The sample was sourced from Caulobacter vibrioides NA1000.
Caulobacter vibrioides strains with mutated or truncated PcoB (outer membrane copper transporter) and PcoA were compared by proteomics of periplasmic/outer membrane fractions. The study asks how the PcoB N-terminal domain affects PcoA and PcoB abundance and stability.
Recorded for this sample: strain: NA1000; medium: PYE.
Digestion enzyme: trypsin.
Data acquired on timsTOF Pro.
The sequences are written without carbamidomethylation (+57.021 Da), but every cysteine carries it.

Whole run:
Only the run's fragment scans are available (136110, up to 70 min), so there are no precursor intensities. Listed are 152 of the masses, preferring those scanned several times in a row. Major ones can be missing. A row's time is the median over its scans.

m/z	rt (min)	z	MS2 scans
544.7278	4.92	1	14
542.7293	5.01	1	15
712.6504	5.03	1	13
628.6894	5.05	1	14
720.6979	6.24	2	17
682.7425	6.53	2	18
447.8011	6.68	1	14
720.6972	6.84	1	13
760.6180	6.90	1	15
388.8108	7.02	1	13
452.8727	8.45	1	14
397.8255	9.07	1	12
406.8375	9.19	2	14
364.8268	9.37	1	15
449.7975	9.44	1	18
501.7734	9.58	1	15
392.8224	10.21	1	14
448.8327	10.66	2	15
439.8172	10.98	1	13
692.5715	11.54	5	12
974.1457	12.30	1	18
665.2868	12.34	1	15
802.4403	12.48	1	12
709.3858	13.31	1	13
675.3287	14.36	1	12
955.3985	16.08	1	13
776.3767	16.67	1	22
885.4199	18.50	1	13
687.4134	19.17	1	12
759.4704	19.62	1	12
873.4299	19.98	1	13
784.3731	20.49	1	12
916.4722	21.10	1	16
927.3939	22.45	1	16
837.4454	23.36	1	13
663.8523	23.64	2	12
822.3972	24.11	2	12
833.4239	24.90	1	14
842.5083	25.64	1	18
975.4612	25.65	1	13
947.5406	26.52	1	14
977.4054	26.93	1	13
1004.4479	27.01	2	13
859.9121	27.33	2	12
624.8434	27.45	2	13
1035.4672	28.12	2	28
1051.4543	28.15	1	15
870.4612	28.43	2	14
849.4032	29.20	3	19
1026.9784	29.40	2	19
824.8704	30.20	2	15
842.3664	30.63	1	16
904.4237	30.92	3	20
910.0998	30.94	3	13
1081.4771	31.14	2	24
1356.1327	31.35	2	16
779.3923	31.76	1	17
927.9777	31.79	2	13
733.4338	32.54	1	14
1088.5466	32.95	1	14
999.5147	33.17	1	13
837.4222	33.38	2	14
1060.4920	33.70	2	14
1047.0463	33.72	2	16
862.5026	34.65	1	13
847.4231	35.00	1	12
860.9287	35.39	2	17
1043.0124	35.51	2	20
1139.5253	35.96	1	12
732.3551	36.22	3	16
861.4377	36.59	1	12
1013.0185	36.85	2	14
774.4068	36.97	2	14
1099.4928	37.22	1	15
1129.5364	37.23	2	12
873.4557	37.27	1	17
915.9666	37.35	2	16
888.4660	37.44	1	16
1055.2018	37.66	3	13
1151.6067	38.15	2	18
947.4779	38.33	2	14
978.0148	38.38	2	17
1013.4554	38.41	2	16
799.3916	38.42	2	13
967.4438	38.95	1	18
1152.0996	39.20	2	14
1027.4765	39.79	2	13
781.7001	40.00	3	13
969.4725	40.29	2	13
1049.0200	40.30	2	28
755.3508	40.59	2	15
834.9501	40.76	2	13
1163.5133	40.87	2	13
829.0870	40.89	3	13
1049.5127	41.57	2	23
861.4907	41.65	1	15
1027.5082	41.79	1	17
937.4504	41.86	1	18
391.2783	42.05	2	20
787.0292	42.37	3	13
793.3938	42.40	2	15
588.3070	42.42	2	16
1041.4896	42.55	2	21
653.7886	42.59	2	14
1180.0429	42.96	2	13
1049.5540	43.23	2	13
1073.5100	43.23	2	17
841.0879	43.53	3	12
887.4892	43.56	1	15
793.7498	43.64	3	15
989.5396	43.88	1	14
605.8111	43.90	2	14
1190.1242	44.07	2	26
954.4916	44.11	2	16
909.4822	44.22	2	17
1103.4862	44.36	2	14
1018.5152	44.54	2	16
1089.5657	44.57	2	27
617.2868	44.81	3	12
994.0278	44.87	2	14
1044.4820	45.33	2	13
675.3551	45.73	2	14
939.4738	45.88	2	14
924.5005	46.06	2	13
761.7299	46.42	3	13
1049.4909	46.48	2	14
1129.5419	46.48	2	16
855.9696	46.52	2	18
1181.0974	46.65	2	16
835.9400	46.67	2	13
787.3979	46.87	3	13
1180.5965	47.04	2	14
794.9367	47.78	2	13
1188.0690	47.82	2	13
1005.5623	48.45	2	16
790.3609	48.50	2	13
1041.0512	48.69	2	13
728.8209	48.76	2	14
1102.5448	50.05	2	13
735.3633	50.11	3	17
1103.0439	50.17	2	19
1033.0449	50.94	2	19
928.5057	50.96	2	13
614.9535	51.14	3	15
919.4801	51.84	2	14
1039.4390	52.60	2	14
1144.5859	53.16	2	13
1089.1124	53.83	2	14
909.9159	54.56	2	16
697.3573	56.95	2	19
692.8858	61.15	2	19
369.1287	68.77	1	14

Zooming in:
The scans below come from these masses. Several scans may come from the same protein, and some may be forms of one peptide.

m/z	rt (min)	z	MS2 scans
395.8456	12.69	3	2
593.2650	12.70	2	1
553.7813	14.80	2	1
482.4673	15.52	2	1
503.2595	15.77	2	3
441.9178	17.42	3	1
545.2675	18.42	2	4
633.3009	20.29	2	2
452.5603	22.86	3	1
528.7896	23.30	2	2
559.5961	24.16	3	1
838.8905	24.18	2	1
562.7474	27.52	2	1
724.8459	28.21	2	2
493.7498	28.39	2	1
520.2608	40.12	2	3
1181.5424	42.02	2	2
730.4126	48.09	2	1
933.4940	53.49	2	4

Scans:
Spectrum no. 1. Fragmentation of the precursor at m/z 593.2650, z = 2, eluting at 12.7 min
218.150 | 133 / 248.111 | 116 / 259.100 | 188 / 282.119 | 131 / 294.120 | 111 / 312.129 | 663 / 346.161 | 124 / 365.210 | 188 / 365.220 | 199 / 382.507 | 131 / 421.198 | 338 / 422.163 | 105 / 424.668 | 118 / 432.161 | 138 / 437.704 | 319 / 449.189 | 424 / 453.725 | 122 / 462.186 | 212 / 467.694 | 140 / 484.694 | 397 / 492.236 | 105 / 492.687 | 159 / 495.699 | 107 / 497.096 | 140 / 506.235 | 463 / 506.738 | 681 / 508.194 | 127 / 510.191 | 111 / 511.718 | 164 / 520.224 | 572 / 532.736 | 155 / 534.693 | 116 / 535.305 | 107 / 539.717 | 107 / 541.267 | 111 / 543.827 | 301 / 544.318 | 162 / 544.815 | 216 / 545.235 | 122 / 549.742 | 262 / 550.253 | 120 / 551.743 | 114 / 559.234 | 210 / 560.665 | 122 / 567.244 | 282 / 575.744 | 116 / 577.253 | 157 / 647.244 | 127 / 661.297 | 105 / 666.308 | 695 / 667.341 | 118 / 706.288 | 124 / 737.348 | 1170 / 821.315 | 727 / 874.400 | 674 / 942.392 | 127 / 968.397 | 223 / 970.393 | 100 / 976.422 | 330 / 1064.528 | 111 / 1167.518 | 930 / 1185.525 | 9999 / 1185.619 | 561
Proposed peptide: SSHHAGEDFAK
Chance of being right: 0.99
Could also be: nothing close
Fragment ions:
m/z 1185.525: precursor
m/z 737.348: y7
m/z 821.315: b8
m/z 666.308: y6
m/z 874.400: y8
m/z 312.129: b3
m/z 520.224: b5
m/z 506.235: y9 2+
m/z 449.189: b4
m/z 484.694: b9 2+
m/z 437.704: y8 2+
m/z 549.742: y10 2+
m/z 968.397: b9
m/z 559.234: b6-H2O
m/z 365.220: y3
m/z 577.253: b6
m/z 218.150: y2
m/z 346.161: int(HHA)
m/z 706.288: b7
m/z 294.120: b3-H2O

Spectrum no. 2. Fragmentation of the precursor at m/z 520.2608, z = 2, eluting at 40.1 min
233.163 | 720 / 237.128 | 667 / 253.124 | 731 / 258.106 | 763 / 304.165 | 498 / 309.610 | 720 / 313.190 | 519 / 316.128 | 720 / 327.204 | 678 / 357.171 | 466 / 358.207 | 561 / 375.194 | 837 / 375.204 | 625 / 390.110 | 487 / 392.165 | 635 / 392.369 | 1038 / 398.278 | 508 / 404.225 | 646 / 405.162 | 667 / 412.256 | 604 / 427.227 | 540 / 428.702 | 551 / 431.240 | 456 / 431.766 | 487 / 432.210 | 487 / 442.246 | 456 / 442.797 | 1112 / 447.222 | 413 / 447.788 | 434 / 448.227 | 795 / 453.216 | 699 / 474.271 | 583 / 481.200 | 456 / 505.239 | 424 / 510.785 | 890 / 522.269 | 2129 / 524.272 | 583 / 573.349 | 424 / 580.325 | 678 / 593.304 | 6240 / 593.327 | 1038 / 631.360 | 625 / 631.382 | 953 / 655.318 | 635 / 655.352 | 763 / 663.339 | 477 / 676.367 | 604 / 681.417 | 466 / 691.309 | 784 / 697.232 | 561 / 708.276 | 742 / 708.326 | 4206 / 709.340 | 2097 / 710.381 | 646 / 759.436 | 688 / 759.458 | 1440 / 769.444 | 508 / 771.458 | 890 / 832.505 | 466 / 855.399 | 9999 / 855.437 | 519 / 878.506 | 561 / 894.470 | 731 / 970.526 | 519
Proposed peptide: ALFDAFAER
Chance of being right: 0.99
Could also be: nothing close
Fragment ions:
m/z 855.399: y7
m/z 593.304: y5
m/z 708.326: y6
m/z 522.269: y4
m/z 375.194: y3
m/z 691.309: y6-NH3
m/z 253.124: y4-NH3 2+
m/z 304.165: y2
m/z 505.239: y4-NH3
m/z 447.222: b4

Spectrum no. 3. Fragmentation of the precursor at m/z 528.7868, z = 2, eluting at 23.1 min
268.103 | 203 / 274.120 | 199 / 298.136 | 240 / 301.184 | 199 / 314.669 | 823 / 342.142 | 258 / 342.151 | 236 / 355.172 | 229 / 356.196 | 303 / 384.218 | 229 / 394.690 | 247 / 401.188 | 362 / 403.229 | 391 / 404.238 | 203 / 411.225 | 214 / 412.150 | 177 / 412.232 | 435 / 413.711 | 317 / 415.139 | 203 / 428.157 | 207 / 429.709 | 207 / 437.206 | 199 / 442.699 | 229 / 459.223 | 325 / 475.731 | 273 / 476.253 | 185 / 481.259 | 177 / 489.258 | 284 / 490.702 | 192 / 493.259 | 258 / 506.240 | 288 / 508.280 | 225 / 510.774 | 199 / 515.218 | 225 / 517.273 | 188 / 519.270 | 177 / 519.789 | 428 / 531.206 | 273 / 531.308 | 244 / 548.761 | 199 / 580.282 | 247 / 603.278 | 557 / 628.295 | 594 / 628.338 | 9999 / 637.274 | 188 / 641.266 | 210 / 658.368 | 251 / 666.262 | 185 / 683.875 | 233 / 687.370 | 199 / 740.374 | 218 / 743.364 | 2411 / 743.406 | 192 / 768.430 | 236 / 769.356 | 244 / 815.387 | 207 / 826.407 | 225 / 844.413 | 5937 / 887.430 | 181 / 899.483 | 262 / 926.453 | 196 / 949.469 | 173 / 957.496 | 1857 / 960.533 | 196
Proposed peptide: VLTDPQIDR
Chance of being right: 0.99
Could also be: nothing close
Fragment ions:
m/z 628.338: y5
m/z 844.413: y7
m/z 743.364: y6
m/z 957.496: y8
m/z 314.669: y5 2+
m/z 403.229: y3
m/z 508.280: b5-H2O
m/z 826.407: y7-H2O
m/z 411.225: b4-H2O

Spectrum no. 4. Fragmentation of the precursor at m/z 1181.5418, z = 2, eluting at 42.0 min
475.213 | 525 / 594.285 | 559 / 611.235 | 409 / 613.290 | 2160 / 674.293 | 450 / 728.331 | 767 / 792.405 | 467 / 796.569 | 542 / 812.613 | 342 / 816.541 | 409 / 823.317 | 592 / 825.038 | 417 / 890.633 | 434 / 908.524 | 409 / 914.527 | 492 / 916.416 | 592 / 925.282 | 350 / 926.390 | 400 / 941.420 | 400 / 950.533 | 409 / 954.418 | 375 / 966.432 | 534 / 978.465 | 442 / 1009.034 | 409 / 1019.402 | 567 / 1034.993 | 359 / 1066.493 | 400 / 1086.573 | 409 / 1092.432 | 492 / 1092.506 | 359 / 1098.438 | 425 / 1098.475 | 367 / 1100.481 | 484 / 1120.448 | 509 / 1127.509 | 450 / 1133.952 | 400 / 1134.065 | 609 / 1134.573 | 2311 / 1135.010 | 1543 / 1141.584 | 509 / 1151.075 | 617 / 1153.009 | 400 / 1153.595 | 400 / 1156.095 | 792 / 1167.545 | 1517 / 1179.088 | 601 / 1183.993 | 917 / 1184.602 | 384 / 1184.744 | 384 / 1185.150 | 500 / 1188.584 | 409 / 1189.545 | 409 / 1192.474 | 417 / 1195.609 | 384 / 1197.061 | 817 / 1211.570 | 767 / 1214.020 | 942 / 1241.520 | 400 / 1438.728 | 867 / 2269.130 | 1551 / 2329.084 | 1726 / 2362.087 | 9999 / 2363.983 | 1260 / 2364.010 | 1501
Proposed peptide: ACAFCNVTTGLPTQLDPDEPR
Chance of being right: 0.90
Could also be: nothing close
Fragment ions:
m/z 613.290: y5
m/z 1167.545: y10
m/z 1438.728: y13
m/z 728.331: y6
m/z 823.317: b7

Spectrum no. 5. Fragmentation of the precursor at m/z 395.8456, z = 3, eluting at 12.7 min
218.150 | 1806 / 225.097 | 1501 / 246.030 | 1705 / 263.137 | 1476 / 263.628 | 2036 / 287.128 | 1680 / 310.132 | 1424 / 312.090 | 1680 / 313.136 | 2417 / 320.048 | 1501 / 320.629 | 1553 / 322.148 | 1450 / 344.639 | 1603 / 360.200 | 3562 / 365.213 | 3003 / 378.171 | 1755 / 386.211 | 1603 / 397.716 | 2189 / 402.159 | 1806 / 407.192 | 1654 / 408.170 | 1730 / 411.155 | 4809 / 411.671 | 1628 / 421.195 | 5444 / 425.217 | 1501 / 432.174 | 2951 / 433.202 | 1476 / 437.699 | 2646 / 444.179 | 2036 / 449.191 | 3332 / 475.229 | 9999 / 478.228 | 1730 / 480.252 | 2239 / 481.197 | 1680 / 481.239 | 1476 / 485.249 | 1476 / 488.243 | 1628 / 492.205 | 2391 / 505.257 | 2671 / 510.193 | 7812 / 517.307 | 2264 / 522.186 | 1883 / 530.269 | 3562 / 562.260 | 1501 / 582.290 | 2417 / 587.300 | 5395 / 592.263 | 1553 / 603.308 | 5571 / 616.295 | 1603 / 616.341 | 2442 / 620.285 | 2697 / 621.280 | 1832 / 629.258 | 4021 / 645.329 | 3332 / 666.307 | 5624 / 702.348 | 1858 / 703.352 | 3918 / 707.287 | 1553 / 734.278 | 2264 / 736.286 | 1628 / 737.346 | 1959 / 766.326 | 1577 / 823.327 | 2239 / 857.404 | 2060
Same neutral mass as scan 1, in a different charge state and at about the same time. The peaks in common include that scan's b4, y2, y3, y6, y7 and y8 2+.
Proposed peptide: SSHHAGEDFAK
Chance of being right: 0.98
Could also be: nothing close
Fragment ions:
m/z 666.307: y6
m/z 421.195: a4
m/z 411.155: b8 2+
m/z 449.191: b4
m/z 365.213: y3
m/z 437.699: y8 2+
m/z 480.252: y4
m/z 737.346: y7
m/z 218.150: y2
m/z 402.159: b8-H2O 2+
m/z 344.639: b7-H2O 2+
m/z 592.263: y5-NH3
m/z 225.097: b4 2+

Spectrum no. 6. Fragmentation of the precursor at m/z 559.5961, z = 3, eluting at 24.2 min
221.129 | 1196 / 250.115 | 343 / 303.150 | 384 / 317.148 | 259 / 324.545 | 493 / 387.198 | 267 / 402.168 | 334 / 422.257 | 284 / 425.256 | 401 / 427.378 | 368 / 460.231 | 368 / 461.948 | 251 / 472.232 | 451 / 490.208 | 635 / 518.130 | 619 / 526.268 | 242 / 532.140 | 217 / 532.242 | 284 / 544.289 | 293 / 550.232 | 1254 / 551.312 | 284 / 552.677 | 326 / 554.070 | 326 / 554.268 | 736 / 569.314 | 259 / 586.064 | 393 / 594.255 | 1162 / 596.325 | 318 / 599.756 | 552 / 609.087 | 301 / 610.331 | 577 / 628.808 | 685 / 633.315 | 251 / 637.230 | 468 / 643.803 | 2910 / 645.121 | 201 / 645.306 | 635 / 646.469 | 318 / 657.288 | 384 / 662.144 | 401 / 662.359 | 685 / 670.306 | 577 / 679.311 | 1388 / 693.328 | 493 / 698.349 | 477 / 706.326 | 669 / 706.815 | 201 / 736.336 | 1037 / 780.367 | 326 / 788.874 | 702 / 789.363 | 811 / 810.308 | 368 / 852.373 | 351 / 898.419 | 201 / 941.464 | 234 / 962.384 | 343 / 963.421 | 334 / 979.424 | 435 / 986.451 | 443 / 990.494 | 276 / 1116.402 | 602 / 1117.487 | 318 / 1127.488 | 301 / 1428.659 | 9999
Proposed peptide: TFAAVAHQDGFNDGAR
Chance of being right: 0.70
Could also be: nothing close
Fragment ions:
m/z 1428.659: y14
m/z 643.803: y12 2+
m/z 679.311: y6
m/z 550.232: y10-NH3 2+
m/z 221.129: a2
m/z 594.255: y11 2+
m/z 736.336: y7
m/z 706.326: y14-NH3 2+
m/z 490.208: y9 2+
m/z 670.306: y13-H2O 2+
m/z 698.349: b7
m/z 979.424: y9
m/z 962.384: y9-NH3
m/z 532.242: y5
m/z 941.464: b9

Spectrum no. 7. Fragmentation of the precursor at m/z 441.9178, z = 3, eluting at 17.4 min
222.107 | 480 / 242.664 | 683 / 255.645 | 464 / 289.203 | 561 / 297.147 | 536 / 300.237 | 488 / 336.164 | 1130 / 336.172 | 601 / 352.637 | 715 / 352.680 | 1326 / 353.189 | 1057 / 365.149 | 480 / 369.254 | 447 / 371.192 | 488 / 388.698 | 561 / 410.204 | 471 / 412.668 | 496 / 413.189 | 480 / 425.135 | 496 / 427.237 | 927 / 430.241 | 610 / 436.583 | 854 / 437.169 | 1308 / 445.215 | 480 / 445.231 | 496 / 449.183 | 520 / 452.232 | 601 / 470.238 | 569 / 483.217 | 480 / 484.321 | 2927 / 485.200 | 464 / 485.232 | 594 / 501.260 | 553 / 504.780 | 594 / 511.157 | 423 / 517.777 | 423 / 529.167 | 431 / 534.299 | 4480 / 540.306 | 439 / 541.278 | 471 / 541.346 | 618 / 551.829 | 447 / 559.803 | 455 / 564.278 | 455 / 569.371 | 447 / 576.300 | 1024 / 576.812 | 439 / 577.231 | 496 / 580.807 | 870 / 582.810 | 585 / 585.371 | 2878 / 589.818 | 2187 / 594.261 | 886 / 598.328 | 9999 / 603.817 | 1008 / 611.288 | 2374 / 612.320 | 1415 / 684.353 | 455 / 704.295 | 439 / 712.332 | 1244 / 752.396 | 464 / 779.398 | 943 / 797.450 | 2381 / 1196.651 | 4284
Proposed peptide: KQNRPDTPVLR
Chance of being right: 0.95
Could also be: nothing close
Fragment ions:
m/z 598.328: y10 2+
m/z 534.299: y9 2+
m/z 484.321: y4
m/z 585.371: y5
m/z 797.450: y7
m/z 589.818: y10-NH3 2+
m/z 353.189: b3-H2O
m/z 242.664: y4 2+
m/z 255.645: b4-NH3 2+

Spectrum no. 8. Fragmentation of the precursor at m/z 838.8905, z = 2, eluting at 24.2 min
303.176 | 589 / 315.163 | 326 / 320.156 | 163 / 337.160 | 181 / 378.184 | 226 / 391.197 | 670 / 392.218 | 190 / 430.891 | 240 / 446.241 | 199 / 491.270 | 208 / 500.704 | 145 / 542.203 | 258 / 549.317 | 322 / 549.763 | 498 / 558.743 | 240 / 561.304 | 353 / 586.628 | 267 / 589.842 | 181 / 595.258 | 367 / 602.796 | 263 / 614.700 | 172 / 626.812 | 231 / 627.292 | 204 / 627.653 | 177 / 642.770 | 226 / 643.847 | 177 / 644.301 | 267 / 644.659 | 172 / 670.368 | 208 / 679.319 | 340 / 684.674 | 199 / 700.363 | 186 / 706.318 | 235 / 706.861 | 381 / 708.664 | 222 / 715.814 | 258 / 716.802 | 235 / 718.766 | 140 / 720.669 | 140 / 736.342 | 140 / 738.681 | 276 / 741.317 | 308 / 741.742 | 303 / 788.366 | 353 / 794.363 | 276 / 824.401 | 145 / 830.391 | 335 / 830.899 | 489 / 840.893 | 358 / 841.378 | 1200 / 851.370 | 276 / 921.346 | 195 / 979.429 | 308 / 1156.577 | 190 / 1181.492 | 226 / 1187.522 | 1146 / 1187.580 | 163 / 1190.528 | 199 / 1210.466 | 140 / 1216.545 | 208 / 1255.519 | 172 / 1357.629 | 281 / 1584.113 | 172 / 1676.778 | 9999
Proposed peptide: TFAAVAHQDGFNDGAR
Chance of being right: 0.99
Could also be: nothing close
Fragment ions:
m/z 1676.778: precursor
m/z 1187.522: y11
m/z 391.197: b4
m/z 303.176: y3
m/z 830.899: precursor-NH3 2+ 13C
m/z 561.304: b6
m/z 788.366: y15 2+
m/z 679.319: y6
m/z 830.391: precursor-NH3 2+
m/z 979.429: y9
m/z 1357.629: y13
m/z 851.370: y8
m/z 558.743: y10 2+
m/z 706.318: y14-NH3 2+
m/z 320.156: b3
m/z 736.342: y7

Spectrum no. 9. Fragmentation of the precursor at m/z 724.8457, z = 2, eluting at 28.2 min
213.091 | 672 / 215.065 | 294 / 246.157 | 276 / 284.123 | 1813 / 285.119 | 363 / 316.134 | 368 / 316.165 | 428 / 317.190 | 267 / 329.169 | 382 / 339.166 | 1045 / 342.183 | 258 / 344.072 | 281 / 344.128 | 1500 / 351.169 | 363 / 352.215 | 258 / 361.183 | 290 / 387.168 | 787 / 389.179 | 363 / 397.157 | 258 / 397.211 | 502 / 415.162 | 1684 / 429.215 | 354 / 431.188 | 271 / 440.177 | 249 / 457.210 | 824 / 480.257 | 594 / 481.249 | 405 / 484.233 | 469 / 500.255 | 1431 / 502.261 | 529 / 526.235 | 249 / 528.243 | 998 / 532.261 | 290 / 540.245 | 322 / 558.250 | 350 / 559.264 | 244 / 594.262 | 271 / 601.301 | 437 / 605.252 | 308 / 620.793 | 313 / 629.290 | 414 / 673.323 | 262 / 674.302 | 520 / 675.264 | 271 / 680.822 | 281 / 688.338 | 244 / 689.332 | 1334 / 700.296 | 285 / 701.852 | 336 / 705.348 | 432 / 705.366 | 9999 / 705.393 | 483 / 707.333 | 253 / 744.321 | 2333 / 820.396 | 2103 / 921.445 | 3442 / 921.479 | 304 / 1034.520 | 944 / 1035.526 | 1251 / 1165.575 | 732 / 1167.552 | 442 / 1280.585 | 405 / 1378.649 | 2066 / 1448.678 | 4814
Proposed peptide: APDMLTDPQYAAR
Chance of being right: 0.99
Could also be: nothing close
Fragment ions:
m/z 705.366: y6
m/z 1448.678: precursor
m/z 921.445: y8
m/z 744.321: b7
m/z 820.396: y7
m/z 284.123: b3
m/z 415.162: b4
m/z 344.128: int(PDM)
m/z 500.255: a5
m/z 689.332: y12 2+
m/z 528.243: b5
m/z 1034.520: y9
m/z 457.210: int(PDML)
m/z 387.168: a4
m/z 1165.575: y10
m/z 480.257: y4
m/z 601.301: a6
m/z 629.290: b6
m/z 1280.585: y11
m/z 389.179: int(PQY)
m/z 680.822: y12-NH3 2+
m/z 246.157: y2
m/z 317.190: y3
m/z 397.157: b4-H2O
m/z 688.338: y6-NH3

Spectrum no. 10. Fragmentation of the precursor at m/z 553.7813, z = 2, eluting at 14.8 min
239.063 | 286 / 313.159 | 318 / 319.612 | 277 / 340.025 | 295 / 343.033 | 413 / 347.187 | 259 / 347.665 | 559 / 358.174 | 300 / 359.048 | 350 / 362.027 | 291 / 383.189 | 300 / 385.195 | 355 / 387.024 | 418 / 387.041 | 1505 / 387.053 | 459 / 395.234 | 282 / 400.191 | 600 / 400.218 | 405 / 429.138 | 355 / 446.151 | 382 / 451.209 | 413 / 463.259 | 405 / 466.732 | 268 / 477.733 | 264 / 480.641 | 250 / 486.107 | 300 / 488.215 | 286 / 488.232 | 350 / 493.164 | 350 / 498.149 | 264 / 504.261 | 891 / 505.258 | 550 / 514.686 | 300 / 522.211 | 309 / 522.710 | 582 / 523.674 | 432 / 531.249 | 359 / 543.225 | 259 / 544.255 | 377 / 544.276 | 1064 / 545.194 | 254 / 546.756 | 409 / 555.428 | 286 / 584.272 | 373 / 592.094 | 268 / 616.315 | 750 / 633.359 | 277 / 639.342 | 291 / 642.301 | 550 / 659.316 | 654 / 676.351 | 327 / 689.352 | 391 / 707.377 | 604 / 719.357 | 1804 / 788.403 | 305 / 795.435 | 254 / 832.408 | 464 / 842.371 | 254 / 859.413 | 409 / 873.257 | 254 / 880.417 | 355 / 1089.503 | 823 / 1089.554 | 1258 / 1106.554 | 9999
Proposed peptide: QRDPSQFTK
Chance of being right: 0.90
Could also be: nothing close
Fragment ions:
m/z 707.377: y6
m/z 400.191: b3
m/z 347.665: b6-H2O 2+
m/z 859.413: b7
m/z 689.352: y6-H2O
m/z 584.272: b5
m/z 395.234: y3
m/z 842.371: b7-NH3

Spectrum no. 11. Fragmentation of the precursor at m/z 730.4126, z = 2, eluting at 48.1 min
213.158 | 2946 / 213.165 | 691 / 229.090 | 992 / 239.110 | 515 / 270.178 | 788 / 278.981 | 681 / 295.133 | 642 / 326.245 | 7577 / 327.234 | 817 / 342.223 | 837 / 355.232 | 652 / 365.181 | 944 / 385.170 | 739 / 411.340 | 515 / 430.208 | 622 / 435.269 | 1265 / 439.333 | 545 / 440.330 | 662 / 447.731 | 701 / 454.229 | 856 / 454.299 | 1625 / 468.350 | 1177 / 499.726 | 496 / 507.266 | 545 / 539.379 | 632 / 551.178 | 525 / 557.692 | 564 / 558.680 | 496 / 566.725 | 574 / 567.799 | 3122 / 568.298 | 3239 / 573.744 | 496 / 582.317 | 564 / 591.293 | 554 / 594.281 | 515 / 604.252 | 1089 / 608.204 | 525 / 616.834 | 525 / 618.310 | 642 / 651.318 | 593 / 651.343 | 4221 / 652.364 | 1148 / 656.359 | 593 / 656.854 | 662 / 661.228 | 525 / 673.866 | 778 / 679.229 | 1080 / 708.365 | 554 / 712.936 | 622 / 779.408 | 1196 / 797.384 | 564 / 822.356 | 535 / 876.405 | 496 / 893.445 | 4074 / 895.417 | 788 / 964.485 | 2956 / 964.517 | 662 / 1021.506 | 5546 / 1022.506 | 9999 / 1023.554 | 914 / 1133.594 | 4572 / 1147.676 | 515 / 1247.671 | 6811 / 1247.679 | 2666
Proposed peptide: LVLIGANQDTLFR
Chance of being right: 0.99
Could also be: nothing close
Fragment ions:
m/z 326.245: b3
m/z 1247.671: y11
m/z 1021.506: y9
m/z 651.343: y5
m/z 893.445: y7
m/z 568.298: y10 2+ 13C
m/z 567.799: y10 2+
m/z 964.485: y8
m/z 213.158: b2
m/z 435.269: y3
m/z 779.408: y6
m/z 673.866: y12 2+
m/z 355.232: int(LIGA)
m/z 439.333: b4
m/z 876.405: y7-NH3

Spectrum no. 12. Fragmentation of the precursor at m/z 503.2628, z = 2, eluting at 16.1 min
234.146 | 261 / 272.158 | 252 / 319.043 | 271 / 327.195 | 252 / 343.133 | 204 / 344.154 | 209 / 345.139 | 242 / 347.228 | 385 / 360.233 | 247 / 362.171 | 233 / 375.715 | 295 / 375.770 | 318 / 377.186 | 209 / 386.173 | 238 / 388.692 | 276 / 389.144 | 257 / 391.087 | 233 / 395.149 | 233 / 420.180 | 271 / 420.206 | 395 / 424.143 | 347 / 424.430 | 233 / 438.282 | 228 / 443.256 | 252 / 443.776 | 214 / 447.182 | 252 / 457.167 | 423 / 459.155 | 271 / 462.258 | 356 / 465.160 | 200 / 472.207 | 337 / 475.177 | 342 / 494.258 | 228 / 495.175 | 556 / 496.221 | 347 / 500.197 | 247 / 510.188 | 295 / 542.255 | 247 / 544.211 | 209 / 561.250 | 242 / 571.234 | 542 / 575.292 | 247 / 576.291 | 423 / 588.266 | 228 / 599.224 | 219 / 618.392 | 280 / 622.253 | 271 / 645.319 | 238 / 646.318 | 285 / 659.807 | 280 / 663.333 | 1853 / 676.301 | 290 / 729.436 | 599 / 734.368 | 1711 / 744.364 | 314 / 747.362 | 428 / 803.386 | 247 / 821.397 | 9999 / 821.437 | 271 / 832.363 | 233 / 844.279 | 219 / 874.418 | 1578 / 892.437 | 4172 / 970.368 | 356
Proposed peptide: IASASNDLSK
Chance of being right: 0.99
Could also be: nothing close
Fragment ions:
m/z 821.397: y8
m/z 892.437: y9
m/z 663.333: y6
m/z 734.368: y7
m/z 874.418: y9-H2O
m/z 576.291: y5
m/z 347.228: y3
m/z 462.258: y4
m/z 234.146: y2
m/z 272.158: b3
m/z 803.386: y8-H2O
m/z 645.319: y6-H2O
m/z 494.258: precursor-H2O 2+

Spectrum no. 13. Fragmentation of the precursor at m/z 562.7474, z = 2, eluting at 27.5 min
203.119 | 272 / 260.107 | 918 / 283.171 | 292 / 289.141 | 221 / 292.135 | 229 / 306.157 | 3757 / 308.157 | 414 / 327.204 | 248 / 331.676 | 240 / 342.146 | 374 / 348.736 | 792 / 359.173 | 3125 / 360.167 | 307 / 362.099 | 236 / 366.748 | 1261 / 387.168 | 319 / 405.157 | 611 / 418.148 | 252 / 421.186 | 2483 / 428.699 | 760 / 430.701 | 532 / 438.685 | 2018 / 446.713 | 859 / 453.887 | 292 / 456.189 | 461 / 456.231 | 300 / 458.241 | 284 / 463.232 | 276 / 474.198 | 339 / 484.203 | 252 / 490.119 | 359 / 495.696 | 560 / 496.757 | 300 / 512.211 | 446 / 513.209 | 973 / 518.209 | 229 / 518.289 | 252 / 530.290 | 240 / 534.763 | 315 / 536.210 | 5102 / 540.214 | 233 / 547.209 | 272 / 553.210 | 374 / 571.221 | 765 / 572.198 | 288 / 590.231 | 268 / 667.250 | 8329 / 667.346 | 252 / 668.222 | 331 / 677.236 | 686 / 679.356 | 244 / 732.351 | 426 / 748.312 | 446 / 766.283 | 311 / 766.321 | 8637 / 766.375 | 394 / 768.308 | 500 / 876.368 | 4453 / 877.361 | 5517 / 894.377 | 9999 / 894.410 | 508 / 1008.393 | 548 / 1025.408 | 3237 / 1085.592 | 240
Proposed peptide: VMQVMDDMR
Chance of being right: 0.99
Could also be: nothing close
Fragment ions:
m/z 894.377: y7
m/z 766.321: y6
m/z 667.250: y5
m/z 877.361: y7-NH3
m/z 536.210: y4
m/z 876.368: y7-H2O
m/z 306.157: y2
m/z 1025.408: y8
m/z 359.173: b3
m/z 421.186: y3
m/z 438.685: y7-H2O 2+
m/z 513.209: y8 2+
m/z 260.107: int(MQ)
m/z 1008.393: y8-NH3
m/z 748.312: y6-H2O
m/z 342.146: b3-NH3
m/z 474.198: int(QVMD)
m/z 458.241: b4
m/z 203.119: a2
m/z 362.099: int(MDD)

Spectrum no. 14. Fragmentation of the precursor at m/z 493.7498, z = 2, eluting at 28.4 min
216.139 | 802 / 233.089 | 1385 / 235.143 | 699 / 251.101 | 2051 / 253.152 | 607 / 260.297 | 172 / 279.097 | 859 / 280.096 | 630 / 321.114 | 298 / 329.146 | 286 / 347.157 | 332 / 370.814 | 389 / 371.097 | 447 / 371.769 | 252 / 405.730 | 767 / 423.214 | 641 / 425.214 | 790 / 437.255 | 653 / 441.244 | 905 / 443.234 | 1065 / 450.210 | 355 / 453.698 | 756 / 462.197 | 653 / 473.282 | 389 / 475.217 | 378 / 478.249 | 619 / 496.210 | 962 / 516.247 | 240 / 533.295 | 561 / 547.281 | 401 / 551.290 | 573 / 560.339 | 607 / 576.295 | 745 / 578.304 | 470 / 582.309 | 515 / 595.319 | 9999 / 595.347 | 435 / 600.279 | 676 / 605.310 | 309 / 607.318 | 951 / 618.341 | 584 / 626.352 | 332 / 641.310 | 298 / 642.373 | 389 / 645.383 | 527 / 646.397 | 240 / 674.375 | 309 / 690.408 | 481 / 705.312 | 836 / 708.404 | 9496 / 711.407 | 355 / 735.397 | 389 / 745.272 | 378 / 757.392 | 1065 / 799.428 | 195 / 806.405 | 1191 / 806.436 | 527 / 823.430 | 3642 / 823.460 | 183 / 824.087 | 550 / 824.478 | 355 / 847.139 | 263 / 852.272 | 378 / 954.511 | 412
Proposed peptide: YDLTGYVR
Chance of being right: 0.95
Could also be: nothing close
Fragment ions:
m/z 595.319: y5
m/z 708.404: y6
m/z 823.430: y7
m/z 251.101: a2
m/z 806.405: y7-NH3
m/z 279.097: b2
m/z 437.255: y3
m/z 475.217: b4-H2O

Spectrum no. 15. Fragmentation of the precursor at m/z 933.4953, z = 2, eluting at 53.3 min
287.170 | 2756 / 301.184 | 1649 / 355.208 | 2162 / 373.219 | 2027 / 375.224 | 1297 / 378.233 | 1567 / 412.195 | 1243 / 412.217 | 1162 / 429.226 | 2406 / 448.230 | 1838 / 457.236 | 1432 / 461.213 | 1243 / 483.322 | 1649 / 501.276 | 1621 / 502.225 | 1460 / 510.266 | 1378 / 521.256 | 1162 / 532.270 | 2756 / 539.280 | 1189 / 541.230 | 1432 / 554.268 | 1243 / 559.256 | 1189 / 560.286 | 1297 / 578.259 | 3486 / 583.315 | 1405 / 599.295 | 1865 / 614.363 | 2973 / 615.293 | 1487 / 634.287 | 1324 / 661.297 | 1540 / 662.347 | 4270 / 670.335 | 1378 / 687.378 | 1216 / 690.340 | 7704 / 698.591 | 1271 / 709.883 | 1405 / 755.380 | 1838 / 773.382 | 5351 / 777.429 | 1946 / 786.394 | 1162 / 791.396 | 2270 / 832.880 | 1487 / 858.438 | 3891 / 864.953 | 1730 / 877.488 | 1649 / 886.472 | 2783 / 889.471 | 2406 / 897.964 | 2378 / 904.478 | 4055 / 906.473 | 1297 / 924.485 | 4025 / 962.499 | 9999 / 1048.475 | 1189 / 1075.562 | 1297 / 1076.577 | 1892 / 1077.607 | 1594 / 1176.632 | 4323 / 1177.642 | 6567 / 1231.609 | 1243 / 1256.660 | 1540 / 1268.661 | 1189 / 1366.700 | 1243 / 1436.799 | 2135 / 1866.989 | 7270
Proposed peptide: SAGVDFITIGQYLQPTR
Chance of being right: 0.99
Could also be: nothing close
Fragment ions:
m/z 962.499: y8
m/z 690.340: b7
m/z 773.382: b8-H2O
m/z 1176.632: y10
m/z 662.347: a7
m/z 904.478: b9
m/z 924.485: precursor-H2O 2+
m/z 614.363: y5
m/z 886.472: b9-H2O
m/z 791.396: b8
m/z 355.208: y3-H2O
m/z 1436.799: y12
m/z 373.219: y3
m/z 777.429: y6
m/z 501.276: y4
m/z 709.883: y12-H2O 2+
m/z 559.256: b6-H2O

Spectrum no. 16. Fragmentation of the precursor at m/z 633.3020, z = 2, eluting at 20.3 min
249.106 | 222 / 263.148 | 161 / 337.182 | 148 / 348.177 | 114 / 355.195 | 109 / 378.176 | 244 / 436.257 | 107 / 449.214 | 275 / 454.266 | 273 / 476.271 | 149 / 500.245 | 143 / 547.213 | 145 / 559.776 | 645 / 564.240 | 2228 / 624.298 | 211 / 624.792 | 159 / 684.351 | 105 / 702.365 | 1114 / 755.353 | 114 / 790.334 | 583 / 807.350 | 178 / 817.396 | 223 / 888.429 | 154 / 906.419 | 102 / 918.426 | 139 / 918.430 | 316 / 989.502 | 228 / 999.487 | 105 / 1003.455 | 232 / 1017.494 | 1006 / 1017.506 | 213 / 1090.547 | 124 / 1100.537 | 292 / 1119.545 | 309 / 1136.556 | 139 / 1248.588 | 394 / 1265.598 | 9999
Proposed peptide: ETFADRLVAED
Chance of being right: 0.50
Could also be: nothing close
Fragment ions:
m/z 564.240: b5
m/z 702.365: y6
m/z 559.776: y10-H2O 2+
m/z 1119.545: y10-NH3
m/z 817.396: y7
m/z 1017.506: y9-H2O
m/z 624.298: precursor-H2O 2+
m/z 624.792: precursor-NH3 2+
m/z 888.429: y8
m/z 1136.556: y10
m/z 684.351: y6-H2O

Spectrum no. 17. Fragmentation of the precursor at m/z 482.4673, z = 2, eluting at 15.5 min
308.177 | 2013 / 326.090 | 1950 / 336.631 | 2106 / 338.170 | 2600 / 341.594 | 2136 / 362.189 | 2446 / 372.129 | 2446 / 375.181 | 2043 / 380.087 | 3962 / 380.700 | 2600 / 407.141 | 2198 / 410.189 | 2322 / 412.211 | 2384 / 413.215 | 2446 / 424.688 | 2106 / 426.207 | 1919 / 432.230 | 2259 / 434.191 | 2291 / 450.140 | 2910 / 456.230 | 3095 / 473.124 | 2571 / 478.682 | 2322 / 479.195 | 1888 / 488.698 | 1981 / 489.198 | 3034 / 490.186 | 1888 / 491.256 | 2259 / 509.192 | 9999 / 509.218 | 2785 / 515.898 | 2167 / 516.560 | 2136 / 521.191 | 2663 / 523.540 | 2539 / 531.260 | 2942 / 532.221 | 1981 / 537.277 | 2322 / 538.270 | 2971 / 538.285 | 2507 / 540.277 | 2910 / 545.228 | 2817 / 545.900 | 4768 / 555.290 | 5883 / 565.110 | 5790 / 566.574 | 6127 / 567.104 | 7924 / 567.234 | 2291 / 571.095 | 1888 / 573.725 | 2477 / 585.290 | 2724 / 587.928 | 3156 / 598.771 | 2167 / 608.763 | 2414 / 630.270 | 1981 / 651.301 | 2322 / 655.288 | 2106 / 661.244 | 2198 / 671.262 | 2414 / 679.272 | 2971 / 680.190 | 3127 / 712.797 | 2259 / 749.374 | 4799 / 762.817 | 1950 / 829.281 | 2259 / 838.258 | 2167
Proposed peptide: no reliable match

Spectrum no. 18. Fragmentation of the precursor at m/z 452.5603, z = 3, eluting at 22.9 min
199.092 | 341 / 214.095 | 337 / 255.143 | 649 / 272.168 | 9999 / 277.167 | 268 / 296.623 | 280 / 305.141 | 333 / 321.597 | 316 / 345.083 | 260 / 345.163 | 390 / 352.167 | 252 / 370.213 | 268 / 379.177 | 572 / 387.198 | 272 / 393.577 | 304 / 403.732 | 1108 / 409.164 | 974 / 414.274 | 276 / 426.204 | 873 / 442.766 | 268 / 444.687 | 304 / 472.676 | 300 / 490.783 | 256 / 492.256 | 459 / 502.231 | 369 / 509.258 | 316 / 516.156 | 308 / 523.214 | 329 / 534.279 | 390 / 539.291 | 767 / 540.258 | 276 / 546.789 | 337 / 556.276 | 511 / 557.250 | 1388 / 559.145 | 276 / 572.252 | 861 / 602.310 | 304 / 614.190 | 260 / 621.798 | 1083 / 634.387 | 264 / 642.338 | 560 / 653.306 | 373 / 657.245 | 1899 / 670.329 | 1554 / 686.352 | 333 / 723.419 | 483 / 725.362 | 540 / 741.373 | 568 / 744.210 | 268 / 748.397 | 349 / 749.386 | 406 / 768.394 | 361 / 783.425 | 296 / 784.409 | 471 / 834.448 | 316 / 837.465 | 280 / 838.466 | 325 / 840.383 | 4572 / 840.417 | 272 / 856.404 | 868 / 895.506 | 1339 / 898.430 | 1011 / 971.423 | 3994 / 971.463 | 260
Proposed peptide: LMGRPDLADDPR
Chance of being right: 0.99
Could also be: nothing close
Fragment ions:
m/z 272.168: y2
m/z 670.329: b6
m/z 621.798: y11 2+
m/z 898.430: y8
m/z 255.143: y2-NH3
m/z 642.338: a6
m/z 556.276: y10 2+
m/z 653.306: b6-NH3
m/z 502.231: y4
m/z 686.352: y6
m/z 783.425: b7
m/z 387.198: y3

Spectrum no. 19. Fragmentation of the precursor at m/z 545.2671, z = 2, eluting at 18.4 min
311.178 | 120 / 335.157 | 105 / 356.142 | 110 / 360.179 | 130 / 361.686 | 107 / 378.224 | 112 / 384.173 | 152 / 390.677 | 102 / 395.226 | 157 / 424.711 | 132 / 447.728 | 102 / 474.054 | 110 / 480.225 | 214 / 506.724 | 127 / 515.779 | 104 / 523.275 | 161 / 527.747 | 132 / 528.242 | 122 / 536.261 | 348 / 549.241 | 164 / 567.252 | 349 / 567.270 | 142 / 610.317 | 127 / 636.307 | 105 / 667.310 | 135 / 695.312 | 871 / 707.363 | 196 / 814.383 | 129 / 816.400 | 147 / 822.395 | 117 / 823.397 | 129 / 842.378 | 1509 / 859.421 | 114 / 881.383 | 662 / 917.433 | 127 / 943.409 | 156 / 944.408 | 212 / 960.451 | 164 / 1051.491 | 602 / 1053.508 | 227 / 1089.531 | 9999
Against scan 10, the neutral mass is about 17.03 Da lighter. The peaks in common include that scan's y3 and y6. Shifted by that mass: that scan's b5 to 567.252, b7 to 842.378.
Proposed peptide: [Gln->pyro-Glu]-QRDPSQFTK
Chance of being right: 0.99
Could also be: nothing close
Fragment ions:
m/z 1089.531: precursor
m/z 842.378: b7
m/z 695.312: b6
m/z 567.252: b5
m/z 536.261: precursor-H2O 2+
m/z 480.225: b4
m/z 707.363: y6
m/z 549.241: b5-H2O
m/z 395.226: y3
m/z 943.409: b8
m/z 667.310: a6
m/z 814.383: a7
m/z 610.317: y5
m/z 822.395: y7

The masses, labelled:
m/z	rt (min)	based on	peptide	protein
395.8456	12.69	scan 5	SSHHAGEDFAK	lipA
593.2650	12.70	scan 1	SSHHAGEDFAK	lipA
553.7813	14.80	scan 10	QRDPSQFTK	lipA
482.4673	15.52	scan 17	unassigned	-
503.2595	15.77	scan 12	IASASNDLSK	Methyl-accepting chemotaxis protein (A0A0H3C7A0)
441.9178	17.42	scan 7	KQNRPDTPVLR	lipA
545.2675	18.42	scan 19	[Gln->pyro-Glu]-QRDPSQFTK	lipA
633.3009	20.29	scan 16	ETFADRLVAED (uncertain)	ATP-dependent helicase hrpB (A0A0H3C8Z1), if the peptide is right
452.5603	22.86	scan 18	LMGRPDLADDPR	CoA-transferase family III protein (A0A0H3CE04)
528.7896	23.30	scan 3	VLTDPQIDR	SAM-dependent methyltransferase (A0A0H3CA07)
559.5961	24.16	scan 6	TFAAVAHQDGFNDGAR (uncertain)	SAM-dependent methyltransferase (A0A0H3CA07), if the peptide is right
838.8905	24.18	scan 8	TFAAVAHQDGFNDGAR	SAM-dependent methyltransferase (A0A0H3CA07)
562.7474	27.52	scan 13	VMQVMDDMR	lipA
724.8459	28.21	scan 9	APDMLTDPQYAAR	CoA-transferase family III protein (A0A0H3CE04)
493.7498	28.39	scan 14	YDLTGYVR	CoA-transferase family III protein (A0A0H3CE04)
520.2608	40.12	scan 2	ALFDAFAER	SAM-dependent methyltransferase (A0A0H3CA07)
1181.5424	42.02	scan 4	ACAFCNVTTGLPTQLDPDEPR	lipA
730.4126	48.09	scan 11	LVLIGANQDTLFR	CoA-transferase family III protein (A0A0H3CE04)
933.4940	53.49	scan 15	SAGVDFITIGQYLQPTR	lipA

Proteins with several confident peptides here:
- Scans 1, 4, 5, 7, 10, 13, 15 and 19: 6 peptides of Lipoyl synthase (lipA, B8GW82). These scans cover residues 23-33, 93-113, 218-226, 240-265 and 302-312 of its 325 residues.
- Scans 2, 3 and 8: 3 peptides of SAM-dependent methyltransferase (CCNA_02530, A0A0H3CA07). These scans cover residues 96-111, 189-197 and 205-213 of its 401 residues. Scan 6 may belong here too.
- Scans 9, 11, 14 and 18: 4 peptides of CoA-transferase family III protein (CCNA_03677, A0A0H3CE04). These scans cover residues 220-227, 250-262, 267-278 and 325-337 of its 403 residues.